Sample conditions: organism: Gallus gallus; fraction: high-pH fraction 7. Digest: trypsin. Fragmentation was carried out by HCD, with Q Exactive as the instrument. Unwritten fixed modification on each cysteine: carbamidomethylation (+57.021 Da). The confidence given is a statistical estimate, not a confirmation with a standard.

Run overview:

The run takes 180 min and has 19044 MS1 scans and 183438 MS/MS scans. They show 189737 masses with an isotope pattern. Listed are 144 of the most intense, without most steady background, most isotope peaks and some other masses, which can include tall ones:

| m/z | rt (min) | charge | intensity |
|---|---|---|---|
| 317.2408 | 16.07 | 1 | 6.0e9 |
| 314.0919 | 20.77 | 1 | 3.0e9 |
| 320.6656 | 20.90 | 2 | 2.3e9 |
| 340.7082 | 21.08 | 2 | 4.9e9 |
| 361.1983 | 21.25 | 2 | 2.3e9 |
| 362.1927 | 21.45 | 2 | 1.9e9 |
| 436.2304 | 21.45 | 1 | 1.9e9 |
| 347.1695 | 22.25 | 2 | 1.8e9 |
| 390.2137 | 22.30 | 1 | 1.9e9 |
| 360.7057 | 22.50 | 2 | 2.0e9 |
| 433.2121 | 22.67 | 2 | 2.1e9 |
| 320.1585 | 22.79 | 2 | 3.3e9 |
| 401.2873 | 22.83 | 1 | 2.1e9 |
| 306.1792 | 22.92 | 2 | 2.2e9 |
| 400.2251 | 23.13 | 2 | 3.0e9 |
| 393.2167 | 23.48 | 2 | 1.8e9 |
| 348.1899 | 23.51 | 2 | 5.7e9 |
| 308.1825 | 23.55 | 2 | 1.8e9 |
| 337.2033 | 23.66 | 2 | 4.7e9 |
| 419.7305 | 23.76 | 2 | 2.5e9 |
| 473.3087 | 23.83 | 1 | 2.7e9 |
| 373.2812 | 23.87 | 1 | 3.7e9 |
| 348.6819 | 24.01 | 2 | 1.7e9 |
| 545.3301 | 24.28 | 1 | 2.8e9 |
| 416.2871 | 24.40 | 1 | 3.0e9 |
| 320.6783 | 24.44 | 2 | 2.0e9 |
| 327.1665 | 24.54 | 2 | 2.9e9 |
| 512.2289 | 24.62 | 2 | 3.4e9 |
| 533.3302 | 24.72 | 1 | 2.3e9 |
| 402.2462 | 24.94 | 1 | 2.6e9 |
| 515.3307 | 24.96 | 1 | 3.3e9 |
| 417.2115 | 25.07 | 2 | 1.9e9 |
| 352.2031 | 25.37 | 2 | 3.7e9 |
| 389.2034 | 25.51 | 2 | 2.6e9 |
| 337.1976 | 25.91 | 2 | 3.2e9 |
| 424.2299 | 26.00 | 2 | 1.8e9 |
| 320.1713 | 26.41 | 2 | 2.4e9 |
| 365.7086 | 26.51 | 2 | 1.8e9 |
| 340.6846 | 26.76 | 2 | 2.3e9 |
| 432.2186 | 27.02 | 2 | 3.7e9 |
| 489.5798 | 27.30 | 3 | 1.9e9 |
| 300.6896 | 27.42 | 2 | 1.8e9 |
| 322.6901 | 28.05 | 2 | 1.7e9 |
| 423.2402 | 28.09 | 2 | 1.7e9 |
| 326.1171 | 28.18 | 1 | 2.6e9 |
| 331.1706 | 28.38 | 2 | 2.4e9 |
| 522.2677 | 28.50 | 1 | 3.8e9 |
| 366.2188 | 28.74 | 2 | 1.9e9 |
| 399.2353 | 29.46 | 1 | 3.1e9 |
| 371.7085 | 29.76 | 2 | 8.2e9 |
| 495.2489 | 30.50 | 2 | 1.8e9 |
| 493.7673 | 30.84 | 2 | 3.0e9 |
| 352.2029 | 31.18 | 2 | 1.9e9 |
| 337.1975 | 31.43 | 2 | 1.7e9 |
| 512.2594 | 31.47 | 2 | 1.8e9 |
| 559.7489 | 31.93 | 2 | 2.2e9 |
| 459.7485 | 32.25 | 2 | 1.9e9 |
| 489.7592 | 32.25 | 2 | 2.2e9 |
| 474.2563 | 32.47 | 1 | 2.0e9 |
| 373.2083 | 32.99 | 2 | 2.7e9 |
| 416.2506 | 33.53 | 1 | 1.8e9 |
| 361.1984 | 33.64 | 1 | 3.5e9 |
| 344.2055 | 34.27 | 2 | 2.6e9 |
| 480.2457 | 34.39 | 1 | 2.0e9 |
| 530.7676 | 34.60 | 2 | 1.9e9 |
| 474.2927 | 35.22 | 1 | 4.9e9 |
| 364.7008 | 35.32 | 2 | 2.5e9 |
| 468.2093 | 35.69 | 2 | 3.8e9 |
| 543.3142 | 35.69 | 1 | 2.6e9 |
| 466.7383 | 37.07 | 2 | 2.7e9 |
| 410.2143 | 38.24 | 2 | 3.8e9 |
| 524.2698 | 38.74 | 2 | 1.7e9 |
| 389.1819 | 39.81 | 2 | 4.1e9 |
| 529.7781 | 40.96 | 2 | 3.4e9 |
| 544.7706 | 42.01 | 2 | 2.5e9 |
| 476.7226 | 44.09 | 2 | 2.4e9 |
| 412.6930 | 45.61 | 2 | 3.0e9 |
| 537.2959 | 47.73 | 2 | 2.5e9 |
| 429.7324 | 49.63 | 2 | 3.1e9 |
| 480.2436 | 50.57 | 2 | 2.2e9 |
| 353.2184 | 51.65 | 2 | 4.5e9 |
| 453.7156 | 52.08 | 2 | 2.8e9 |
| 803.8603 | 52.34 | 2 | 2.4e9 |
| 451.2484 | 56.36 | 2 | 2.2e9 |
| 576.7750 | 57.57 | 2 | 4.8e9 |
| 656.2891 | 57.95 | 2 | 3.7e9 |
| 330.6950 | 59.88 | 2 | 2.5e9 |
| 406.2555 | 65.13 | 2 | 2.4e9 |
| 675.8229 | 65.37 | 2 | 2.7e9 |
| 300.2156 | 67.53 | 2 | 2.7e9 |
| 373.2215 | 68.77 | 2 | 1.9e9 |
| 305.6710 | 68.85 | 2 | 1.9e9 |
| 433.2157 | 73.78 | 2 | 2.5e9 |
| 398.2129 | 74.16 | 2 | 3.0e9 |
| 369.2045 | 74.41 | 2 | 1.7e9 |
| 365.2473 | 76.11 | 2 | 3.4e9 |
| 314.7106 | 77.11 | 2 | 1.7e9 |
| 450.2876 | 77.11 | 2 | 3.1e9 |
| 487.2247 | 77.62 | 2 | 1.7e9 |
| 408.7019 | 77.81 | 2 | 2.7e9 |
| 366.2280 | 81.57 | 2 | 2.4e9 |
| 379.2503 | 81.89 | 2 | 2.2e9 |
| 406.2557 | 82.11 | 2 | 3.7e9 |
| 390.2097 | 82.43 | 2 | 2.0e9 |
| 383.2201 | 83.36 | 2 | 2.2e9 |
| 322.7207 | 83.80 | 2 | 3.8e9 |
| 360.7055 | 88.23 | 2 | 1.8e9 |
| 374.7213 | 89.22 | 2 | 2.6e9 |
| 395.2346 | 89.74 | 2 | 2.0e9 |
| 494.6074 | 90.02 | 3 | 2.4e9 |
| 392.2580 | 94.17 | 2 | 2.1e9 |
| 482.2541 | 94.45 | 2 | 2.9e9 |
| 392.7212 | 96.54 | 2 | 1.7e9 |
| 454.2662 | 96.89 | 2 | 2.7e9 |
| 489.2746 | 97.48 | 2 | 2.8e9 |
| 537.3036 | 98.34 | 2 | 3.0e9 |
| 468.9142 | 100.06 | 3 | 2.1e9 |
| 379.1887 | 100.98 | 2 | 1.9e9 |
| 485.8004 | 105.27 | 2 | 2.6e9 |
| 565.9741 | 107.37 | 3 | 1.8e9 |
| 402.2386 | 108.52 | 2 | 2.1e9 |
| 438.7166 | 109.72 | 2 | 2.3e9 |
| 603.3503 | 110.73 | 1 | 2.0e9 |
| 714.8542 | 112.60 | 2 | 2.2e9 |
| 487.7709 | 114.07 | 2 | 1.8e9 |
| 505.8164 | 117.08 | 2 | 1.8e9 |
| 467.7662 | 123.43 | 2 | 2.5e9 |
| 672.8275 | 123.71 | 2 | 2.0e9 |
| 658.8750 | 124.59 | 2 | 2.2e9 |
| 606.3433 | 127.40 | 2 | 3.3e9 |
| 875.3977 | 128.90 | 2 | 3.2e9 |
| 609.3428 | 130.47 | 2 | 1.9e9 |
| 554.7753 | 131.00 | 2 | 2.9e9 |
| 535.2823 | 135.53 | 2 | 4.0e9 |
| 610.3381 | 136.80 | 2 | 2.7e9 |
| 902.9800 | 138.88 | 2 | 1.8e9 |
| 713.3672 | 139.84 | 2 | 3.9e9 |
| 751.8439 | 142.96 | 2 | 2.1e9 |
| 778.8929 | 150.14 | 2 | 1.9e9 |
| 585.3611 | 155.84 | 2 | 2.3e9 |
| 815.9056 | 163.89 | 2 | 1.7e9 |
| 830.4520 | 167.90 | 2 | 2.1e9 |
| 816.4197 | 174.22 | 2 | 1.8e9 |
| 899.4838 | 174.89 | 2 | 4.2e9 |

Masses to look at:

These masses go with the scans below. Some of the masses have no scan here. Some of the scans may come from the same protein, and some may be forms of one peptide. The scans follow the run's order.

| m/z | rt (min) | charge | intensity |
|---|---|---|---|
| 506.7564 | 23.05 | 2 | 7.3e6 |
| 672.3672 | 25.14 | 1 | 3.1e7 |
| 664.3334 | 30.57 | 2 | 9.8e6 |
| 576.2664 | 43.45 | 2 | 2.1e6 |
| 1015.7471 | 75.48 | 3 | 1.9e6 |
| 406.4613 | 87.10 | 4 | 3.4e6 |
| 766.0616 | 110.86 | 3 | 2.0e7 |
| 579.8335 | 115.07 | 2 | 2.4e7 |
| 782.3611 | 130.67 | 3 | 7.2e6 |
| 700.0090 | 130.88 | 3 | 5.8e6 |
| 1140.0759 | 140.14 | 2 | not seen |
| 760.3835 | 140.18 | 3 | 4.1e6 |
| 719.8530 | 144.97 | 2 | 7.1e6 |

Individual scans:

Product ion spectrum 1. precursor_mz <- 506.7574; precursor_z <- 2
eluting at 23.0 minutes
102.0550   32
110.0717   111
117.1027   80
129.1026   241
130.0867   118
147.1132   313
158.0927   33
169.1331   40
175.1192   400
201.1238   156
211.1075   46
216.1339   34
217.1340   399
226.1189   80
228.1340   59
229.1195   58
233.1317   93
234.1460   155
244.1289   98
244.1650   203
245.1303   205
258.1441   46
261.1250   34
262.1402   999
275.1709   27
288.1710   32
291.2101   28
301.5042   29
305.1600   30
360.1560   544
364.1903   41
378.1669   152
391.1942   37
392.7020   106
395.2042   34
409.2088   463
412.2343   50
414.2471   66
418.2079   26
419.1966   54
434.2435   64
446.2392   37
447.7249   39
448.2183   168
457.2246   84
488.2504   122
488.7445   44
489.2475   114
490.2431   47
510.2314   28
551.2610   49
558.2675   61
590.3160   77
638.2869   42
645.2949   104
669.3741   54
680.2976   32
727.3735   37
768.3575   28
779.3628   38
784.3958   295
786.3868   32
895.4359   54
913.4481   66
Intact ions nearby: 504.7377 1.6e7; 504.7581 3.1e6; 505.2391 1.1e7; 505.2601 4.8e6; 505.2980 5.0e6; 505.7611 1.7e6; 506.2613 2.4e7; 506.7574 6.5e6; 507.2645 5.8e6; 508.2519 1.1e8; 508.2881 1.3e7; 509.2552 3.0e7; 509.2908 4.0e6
Sequence: VEGHNLESK (confidence 0.99)
Source protein: Zinc finger protein 592 (ZNF592, A0A8V0ZMT9)
Labelled peaks:
y1	147.11
y2	234.15
y5	590.32
y6	727.37
y6 2+	364.19
y7	784.40
y7 2+	392.70
y8	913.45
y8 2+	457.22
b2	229.12
b7	779.36
y1-H2O	129.10
y1-NH3	130.09
y2-H2O	216.13
y8-H2O	895.44
y8-H2O 2+	448.22
b2-H2O	211.11
a2	201.12
a3	258.14
E immonium	102.06
H immonium	110.07

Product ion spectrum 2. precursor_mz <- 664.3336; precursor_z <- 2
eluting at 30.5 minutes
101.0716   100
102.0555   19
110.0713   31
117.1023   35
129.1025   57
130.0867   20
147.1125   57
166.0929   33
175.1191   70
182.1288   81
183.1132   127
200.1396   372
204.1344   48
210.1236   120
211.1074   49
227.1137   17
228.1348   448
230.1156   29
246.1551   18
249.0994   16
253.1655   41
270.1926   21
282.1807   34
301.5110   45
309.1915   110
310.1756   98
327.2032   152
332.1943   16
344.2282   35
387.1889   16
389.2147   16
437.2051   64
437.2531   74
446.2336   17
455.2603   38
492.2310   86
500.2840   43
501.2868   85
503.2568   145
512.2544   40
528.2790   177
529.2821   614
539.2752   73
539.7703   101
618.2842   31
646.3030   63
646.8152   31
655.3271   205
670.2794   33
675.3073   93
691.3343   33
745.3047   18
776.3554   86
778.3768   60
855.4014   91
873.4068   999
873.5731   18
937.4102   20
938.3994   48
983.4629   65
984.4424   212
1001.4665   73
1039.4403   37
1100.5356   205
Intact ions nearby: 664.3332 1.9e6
Sequence: QVVQPTGDGGGGAGK (confidence 0.99)
Source protein: LPS responsive beige-like anchor protein (LRBA, A0A8V0XM98)
Labelled peaks:
y1	147.11
y2	204.13
y4	332.19
y5	389.21
y6	446.23
y7	503.26
y8	618.28
y9	675.31
y10	776.36
y11	873.41
y11 2+	437.21
y12	1001.47
y13	1100.54
b2	228.13
b3	327.20
b4	455.26
y1-H2O	129.10
y1-NH3	130.09
y11-H2O	855.40
y12-H2O	983.46
y12-NH3	984.44
y12-H2O 2+	492.23
b2-H2O	210.12
b2-NH3	211.11
b3-H2O	309.19
b3-NH3	310.18
b4-H2O	437.25
a1	101.07
a2	200.14
p-H2O 2+	655.33

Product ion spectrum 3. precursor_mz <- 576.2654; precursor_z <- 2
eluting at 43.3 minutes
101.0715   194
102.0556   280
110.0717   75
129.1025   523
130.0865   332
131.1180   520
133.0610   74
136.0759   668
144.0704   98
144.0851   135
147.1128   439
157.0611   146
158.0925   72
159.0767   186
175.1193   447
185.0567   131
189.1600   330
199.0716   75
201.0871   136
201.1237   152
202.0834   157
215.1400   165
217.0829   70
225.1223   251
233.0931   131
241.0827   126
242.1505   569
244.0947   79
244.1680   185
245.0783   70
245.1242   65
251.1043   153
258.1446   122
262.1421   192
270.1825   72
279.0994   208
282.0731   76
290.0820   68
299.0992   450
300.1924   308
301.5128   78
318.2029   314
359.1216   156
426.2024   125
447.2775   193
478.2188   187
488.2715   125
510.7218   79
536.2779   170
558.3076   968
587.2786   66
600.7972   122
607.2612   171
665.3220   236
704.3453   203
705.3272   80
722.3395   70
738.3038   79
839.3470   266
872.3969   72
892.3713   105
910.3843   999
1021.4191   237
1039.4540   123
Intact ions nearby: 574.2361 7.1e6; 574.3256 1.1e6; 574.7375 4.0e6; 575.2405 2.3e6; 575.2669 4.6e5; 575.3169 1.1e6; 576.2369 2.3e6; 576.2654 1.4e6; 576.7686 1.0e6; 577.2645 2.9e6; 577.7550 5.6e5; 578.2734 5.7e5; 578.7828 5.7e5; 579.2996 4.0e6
Sequence: LQATMETDDK (confidence 0.99)
Source protein: LPS responsive beige-like anchor protein (LRBA, A0A8V0XM98)
Labelled peaks:
y1	147.11
y2	262.14
y4	478.22
y5	607.26
y6	738.30
y7	839.35
y8	910.38
b2	242.15
y1-H2O	129.10
y1-NH3	130.09
y8-H2O	892.37
y9-NH3	1021.42
y9-H2O 2+	510.72
b2-NH3	225.12
b8-H2O	872.40
Q immonium	101.07
E immonium	102.06

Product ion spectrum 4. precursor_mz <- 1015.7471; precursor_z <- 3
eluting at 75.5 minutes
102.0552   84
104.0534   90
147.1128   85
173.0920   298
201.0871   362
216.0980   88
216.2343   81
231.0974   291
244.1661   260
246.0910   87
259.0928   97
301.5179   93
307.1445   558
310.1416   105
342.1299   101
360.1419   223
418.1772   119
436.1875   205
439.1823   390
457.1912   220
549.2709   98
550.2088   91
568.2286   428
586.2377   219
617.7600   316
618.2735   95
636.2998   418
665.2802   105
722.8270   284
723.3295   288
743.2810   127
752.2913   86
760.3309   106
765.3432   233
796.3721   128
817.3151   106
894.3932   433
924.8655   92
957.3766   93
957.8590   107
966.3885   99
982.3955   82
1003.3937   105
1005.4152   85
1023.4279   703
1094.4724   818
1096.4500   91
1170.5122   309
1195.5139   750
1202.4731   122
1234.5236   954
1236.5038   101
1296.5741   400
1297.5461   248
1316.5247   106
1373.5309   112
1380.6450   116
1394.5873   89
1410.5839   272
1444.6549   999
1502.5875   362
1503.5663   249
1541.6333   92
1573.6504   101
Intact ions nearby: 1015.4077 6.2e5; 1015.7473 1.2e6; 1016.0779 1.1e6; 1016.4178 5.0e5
Sequence: AETNENGHEGYNGEMNTTAEEESLECK via the M+2 peak (confidence 0.98)
Source protein: Zinc finger protein 592 (ZNF592, A0A8V0ZMT9)
Labelled peaks:
y1	147.11
y2	307.14
y3	436.19
y4	549.27
y5	636.30
y6	765.34
y7	894.39
y8	1023.43
y9	1094.47
y10	1195.51
y11	1296.57
y12	1410.58
y13	1541.63
b2	201.09
b9	982.40
b11	1202.47
b12	1316.52
b13	1373.53
b14	1502.59
b15 2+	817.32
b17 2+	924.87
y3-H2O	418.18
y5-NH3 2+	310.14
y7-NH3 2+	439.18
y8-H2O	1005.42
b14-NH3 2+	743.28
b18-H2O 2+	966.39
a2	173.09
internal TN	216.10
internal ET	231.10
internal MN	246.09
internal EE	259.09
E immonium	102.06
M immonium	104.05

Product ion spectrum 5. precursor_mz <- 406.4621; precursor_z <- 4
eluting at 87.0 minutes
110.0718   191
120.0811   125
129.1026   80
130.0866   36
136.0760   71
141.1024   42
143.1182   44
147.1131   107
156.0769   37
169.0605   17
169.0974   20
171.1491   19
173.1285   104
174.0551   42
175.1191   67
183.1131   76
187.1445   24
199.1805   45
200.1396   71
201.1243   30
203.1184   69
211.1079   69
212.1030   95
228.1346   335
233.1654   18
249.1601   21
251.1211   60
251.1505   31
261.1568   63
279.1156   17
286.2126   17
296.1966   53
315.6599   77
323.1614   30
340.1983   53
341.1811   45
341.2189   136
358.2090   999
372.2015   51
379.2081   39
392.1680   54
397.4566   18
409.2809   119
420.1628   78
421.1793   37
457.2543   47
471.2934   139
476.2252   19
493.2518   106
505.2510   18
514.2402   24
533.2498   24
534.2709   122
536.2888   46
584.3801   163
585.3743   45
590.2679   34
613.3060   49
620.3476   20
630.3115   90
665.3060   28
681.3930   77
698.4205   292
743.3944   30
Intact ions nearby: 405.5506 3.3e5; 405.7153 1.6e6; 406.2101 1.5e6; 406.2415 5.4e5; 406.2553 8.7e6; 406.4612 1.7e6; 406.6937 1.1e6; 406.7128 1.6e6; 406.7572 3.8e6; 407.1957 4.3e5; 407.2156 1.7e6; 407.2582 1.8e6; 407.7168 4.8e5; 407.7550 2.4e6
Sequence: EGNHLGTGLLHNGFR via the M+1 peak (confidence 0.99)
Source protein: Zinc finger protein 592 (ZNF592, A0A8V0ZMT9)
Labelled peaks:
y1	175.12
y3	379.21
y4	493.25
y5	630.31
y5 2+	315.66
y6	743.39
y6 2+	372.20
y8 2+	457.25
y10 2+	536.29
y4-NH3	476.23
b2-H2O	169.06
b4-H2O	420.16
b5-H2O	533.25
b6-H2O	590.27
b12-H2O 2+	613.31
H immonium	110.07
F immonium	120.08

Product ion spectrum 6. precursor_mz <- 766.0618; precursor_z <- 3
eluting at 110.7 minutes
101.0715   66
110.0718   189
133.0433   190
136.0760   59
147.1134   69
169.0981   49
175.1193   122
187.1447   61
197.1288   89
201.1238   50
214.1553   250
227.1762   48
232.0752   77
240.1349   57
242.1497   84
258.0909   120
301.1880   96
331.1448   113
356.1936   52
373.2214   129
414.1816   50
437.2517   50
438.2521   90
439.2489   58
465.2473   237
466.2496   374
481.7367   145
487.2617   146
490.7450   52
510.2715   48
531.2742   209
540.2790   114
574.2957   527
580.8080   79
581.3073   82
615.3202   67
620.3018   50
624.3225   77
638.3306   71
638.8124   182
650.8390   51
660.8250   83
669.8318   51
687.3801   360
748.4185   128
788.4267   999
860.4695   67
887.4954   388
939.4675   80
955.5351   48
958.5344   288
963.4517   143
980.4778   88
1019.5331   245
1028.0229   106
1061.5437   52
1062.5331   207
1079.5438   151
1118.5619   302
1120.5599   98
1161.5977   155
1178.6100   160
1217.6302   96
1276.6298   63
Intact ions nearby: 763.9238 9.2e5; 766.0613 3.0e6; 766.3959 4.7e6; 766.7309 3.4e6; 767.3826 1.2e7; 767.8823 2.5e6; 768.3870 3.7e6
Sequence: QINTLSHGEVVCAVTISNPTR (confidence 0.99)
Source protein: Transducin-like enhancer protein 3 (Tle3, Q9JIT3, Rattus norvegicus) (or a close relative)
Labelled peaks:
y1	175.12
y3	373.22
y4	487.26
y5	574.30
y6	687.38
y7	788.43
y8	887.50
y9	958.53
y10	1118.56
y11	1217.63
y19 2+	1028.02
b2	242.15
b3	356.19
b9	980.48
b9 2+	490.75
b10	1079.54
b10 2+	540.28
b11	1178.61
b12 2+	669.83
b20 2+	1061.54
b9-NH3	963.45
b9-H2O 2+	481.74
b10-NH3	1062.53
b10-H2O 2+	531.27
b11-NH3	1161.60
b11-H2O 2+	580.81
b11-NH3 2+	581.31
b12-H2O 2+	660.83
a1	101.07
a2	214.16
internal LS	201.12
internal CA	232.08
internal VCA	331.14
H immonium	110.07
C(cam) immonium	133.04

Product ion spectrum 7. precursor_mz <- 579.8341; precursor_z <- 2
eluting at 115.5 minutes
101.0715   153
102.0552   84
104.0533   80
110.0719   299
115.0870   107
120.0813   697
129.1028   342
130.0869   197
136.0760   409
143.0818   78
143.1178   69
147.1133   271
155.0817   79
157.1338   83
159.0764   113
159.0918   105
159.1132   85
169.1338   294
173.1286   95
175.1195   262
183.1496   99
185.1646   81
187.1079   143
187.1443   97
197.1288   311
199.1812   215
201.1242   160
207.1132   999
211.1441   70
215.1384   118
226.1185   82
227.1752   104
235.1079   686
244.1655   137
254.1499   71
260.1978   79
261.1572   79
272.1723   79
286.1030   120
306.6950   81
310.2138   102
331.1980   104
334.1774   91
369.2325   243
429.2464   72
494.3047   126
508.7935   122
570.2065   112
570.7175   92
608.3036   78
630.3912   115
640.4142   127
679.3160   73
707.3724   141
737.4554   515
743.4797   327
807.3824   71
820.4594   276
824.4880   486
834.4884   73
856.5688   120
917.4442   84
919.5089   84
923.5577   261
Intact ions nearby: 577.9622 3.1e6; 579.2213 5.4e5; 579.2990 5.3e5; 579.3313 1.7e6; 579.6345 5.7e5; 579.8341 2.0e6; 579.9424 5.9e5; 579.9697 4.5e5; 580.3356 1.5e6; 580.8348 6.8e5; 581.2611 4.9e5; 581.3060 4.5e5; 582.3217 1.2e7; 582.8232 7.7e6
Sequence: SFVSPPVLSPK via the M+1 peak (confidence 0.90)
Source protein: N-alpha-acetyltransferase 35, NatC auxiliary subunit (NAA35, Q5ZHV2)
Labelled peaks:
y1	147.11
y2	244.17
y3	331.20
y7	737.46
y7 2+	369.23
y8	824.49
y9	923.56
b2	235.11
b3	334.18
y1-H2O	129.10
y1-NH3	130.09
a2	207.11
internal VS-CO	159.11
internal PV-CO	169.13
internal LS-CO	173.13
internal VS	187.11
internal PV	197.13
internal LS	201.12
internal PVL	310.21
F immonium	120.08

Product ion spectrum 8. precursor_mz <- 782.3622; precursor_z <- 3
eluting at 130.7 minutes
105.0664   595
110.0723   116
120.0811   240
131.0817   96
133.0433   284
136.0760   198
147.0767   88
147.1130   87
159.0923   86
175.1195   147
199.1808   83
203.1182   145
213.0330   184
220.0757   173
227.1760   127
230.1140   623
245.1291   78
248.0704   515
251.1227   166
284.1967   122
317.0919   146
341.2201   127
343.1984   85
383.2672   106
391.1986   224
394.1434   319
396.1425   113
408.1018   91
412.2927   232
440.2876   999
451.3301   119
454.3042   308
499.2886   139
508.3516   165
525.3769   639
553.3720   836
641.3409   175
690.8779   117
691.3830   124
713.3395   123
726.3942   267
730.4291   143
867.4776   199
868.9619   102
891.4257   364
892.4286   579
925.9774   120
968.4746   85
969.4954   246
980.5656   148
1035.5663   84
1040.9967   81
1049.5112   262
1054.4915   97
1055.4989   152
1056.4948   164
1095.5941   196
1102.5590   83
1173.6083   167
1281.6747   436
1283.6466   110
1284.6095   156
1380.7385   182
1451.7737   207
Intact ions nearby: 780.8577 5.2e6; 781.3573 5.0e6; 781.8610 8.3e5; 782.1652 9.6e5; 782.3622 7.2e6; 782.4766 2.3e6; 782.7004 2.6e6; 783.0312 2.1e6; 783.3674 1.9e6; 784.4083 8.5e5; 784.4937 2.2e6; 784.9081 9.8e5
Sequence: SCCSDGNIAVWDLHNQTLVR (confidence 0.99)
Source protein: Transducin-like enhancer protein 3 (Tle3, Q9JIT3, Rattus norvegicus) (or a close relative)
Labelled peaks:
y1	175.12
y6	730.43
y7	867.48
y8	980.57
y9	1095.59
y10	1281.67
y10 2+	641.34
y11	1380.74
y11 2+	690.88
y12	1451.77
y12 2+	726.39
y16 2+	925.98
y17 2+	969.50
y18 2+	1049.51
b2	248.07
b3	408.10
y18-NH3 2+	1041.00
a2	220.08
internal IAV	284.20
internal QTL	343.20
H immonium	110.07
C(cam) immonium	133.04
W immonium	159.09
y11 2+ iso1	691.38

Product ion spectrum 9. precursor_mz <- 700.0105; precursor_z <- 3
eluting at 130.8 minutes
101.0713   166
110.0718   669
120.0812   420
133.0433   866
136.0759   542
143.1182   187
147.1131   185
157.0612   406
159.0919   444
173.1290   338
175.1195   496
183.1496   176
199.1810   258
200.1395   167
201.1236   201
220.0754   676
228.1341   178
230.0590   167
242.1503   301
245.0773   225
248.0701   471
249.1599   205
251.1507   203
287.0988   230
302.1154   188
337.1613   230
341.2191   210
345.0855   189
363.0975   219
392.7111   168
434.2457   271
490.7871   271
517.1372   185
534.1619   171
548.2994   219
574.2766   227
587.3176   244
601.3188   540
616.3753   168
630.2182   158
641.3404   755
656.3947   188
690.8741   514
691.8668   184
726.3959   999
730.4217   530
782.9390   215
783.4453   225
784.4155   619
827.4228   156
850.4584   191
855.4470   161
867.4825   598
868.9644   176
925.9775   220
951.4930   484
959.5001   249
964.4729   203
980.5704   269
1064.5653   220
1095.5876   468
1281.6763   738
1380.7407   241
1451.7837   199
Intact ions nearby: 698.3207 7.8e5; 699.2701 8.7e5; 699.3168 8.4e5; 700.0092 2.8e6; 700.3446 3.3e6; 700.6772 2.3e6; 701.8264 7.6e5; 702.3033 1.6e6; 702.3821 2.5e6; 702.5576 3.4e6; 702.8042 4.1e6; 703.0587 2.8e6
Relative to scan 8, the neutral mass is about 247.06 Da lighter. Recurring here: scan 8's y9, y10, y10 2+, y11, y11 2+, y12, y12 2+ and y16 2+.
Sequence: CSDGNIAVWDLHNQTLVR (confidence 0.99)
Source protein: Transducin-like enhancer protein 3 (Tle3, Q9JIT3, Rattus norvegicus) (or a close relative)
Labelled peaks:
y1	175.12
y5	616.38
y6	730.42
y7	867.48
y7 2+	434.25
y8	980.57
y8 2+	490.79
y9	1095.59
y9 2+	548.30
y10	1281.68
y10 2+	641.34
y11	1380.74
y11 2+	690.87
y12	1451.78
y12 2+	726.40
y13 2+	782.94
y16 2+	925.98
b2	248.07
b3	363.10
b5	534.16
y7-NH3	850.46
b2-H2O	230.06
b3-H2O	345.09
b5-NH3	517.14
b6-NH3	630.22
a1	133.04
a2	220.08
internal NI-CO	200.14
internal NI	228.13
internal LH	251.15
internal DGN	287.10
internal WD	302.12
Q immonium	101.07
H immonium	110.07
W immonium	159.09
y13 2+ iso1	783.45

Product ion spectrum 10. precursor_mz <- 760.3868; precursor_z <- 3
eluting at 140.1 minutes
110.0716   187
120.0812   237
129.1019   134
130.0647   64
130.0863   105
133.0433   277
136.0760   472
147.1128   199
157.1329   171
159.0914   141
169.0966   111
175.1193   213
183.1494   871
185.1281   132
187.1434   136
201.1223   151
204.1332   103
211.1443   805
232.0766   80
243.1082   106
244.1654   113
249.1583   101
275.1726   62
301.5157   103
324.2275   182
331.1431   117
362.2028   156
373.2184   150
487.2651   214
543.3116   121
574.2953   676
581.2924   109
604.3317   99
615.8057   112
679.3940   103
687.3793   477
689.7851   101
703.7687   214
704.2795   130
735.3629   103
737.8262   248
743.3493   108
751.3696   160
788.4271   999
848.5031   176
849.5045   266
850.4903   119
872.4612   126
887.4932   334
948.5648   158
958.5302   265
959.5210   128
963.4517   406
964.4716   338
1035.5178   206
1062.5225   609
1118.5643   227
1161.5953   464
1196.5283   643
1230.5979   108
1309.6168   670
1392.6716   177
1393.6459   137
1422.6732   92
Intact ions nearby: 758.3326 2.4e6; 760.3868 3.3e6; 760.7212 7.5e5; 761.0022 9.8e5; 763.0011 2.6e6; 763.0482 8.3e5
Relative to scan 6, the neutral mass is about 17.02 Da lighter. The peaks in common include that scan's y3, y4, y5, y6, y7, y8, y9 and y10. Shifted by that mass: scan 6's b9 to 963.45, b10 to 1062.52, b11 to 1161.60.
Sequence: [-17.0265]-QINTLSHGEVVCAVTISNPTR (confidence 0.99)
Source protein: Transducin-like enhancer protein 3 (Tle3, Q9JIT3, Rattus norvegicus) (or a close relative)
Labelled peaks:
y1	175.12
y3	373.22
y4	487.27
y5	574.30
y6	687.38
y7	788.43
y8	887.49
y9	958.53
y10	1118.56
b9	963.45
b10	1062.52
b11	1161.60
b11 2+	581.29
b13	1392.67
internal VCA	331.14
H immonium	110.07
C(cam) immonium	133.04

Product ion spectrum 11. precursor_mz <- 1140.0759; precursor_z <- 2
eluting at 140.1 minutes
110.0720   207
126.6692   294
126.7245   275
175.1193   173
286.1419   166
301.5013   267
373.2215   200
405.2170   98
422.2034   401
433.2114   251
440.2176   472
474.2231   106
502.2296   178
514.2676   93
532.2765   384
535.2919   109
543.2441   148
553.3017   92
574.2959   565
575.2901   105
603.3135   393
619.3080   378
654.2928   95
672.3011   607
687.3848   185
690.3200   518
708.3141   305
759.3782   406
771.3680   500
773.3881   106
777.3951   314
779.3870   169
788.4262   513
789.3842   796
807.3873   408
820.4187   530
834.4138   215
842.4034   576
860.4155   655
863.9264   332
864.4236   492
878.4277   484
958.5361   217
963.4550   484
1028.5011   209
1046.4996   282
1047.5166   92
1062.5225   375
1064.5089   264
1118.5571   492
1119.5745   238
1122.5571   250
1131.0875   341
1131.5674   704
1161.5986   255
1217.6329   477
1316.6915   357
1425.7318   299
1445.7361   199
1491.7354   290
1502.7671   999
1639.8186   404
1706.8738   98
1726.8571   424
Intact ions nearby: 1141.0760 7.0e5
Same neutral mass as scan 10, in a different charge state and at about the same time. Shared peaks include scan 10's b11, y1, y3, y5, y6, y7, y9 and y10.
Sequence: [-17.0265]-QINTLSHGEVVCAVTISNPTR (confidence 0.99)
Source protein: Transducin-like enhancer protein 3 (Tle3, Q9JIT3, Rattus norvegicus) (or a close relative)
Labelled peaks:
y1	175.12
y3	373.22
y5	574.30
y6	687.38
y7	788.43
y9	958.54
y10	1118.56
y11	1217.63
y12	1316.69
y13	1445.74
y14	1502.77
y15	1639.82
y15 2+	820.42
y16	1726.86
y16 2+	863.93
b4	440.22
b5	553.30
b7	777.40
b8	834.41
b9	963.46
b10	1062.52
b11	1161.60
b14	1491.74
b4-H2O	422.20
b5-H2O	535.29
b7-H2O	759.38
p-H2O 2+	1131.09
p-NH3 2+	1131.57
internal GEV	286.14
H immonium	110.07
y16 2+ iso1	864.42

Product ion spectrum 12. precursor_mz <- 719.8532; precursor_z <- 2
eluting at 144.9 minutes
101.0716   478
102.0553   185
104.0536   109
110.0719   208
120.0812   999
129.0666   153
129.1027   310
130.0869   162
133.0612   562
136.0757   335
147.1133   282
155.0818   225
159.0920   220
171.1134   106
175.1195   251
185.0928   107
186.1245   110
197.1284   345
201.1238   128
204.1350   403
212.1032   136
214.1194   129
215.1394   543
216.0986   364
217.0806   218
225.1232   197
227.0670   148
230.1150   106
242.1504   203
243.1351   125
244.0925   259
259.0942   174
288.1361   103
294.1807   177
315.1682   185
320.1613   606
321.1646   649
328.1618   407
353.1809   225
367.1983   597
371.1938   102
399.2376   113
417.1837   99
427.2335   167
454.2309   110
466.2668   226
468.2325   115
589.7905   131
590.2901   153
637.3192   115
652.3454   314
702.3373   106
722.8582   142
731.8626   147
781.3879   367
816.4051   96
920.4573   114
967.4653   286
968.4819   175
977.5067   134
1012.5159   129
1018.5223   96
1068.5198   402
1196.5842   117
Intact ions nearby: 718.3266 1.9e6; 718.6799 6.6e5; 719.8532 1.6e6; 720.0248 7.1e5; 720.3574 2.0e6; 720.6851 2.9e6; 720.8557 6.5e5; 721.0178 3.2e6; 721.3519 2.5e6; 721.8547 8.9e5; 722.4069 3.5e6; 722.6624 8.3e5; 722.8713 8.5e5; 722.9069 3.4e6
Sequence: ELQTWEWVYGK (confidence 0.99)
Source protein: Lipoyl amidotransferase LIPT1, mitochondrial (LIPT1, A0A8V0YTB2)
Labelled peaks:
y1	147.11
y2	204.14
y3	367.20
y4	466.27
y5	652.35
y6	781.39
y7	967.47
y8	1068.52
y9	1196.58
b2	243.14
b3	371.19
y1-H2O	129.10
y1-NH3	130.09
y2-H2O	186.12
y9-H2O 2+	589.79
b2-H2O	225.12
b3-H2O	353.18
b4-H2O	454.23
a1	102.06
a2	215.14
internal VYG	320.16
Q immonium	101.07
Y immonium	136.08
W immonium	159.09
y9-H2O 2+ iso1	590.29

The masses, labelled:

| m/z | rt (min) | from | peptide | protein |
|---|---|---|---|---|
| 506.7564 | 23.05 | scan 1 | VEGHNLESK | ZNF592 |
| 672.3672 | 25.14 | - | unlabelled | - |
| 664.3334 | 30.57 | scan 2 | QVVQPTGDGGGGAGK | LRBA |
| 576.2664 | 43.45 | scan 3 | LQATMETDDK | LRBA |
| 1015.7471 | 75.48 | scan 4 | AETNENGHEGYNGEMNTTAEEESLECK via the M+2 peak | ZNF592 |
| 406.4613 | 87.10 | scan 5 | EGNHLGTGLLHNGFR via the M+1 peak | ZNF592 |
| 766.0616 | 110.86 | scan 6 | QINTLSHGEVVCAVTISNPTR | Tle3 (or a close relative) |
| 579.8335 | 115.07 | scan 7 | SFVSPPVLSPK via the M+1 peak | NAA35 |
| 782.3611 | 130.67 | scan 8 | SCCSDGNIAVWDLHNQTLVR | Tle3 (or a close relative) |
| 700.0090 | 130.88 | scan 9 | CSDGNIAVWDLHNQTLVR | Tle3 (or a close relative) |
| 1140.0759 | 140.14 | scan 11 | [-17.0265]-QINTLSHGEVVCAVTISNPTR | Tle3 (or a close relative) |
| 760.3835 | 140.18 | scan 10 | [-17.0265]-QINTLSHGEVVCAVTISNPTR | Tle3 (or a close relative) |
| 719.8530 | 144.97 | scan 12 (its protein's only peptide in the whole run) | ELQTWEWVYGK | LIPT1 (rests on one peptide) |

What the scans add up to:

- Scans 1, 4 and 5: 3 peptides of Zinc finger protein 592 (ZNF592, A0A8V0ZMT9). These scans cover residues 84-98, 1004-1012 and 1242-1268 of its 1302 residues.
- Scans 2 and 3: 2 peptides of LPS responsive beige-like anchor protein (LRBA, A0A8V0XM98). These scans cover residues 70-84 and 2818-2827 of its 2909 residues.
- Scans 6, 8, 9, 10 and 11: 3 peptides of Transducin-like enhancer protein 3 (Tle3, Q9JIT3, Rattus norvegicus). These scans cover residues 471-491 and 585-604 of its 764 residues. Each could also come from a close relative.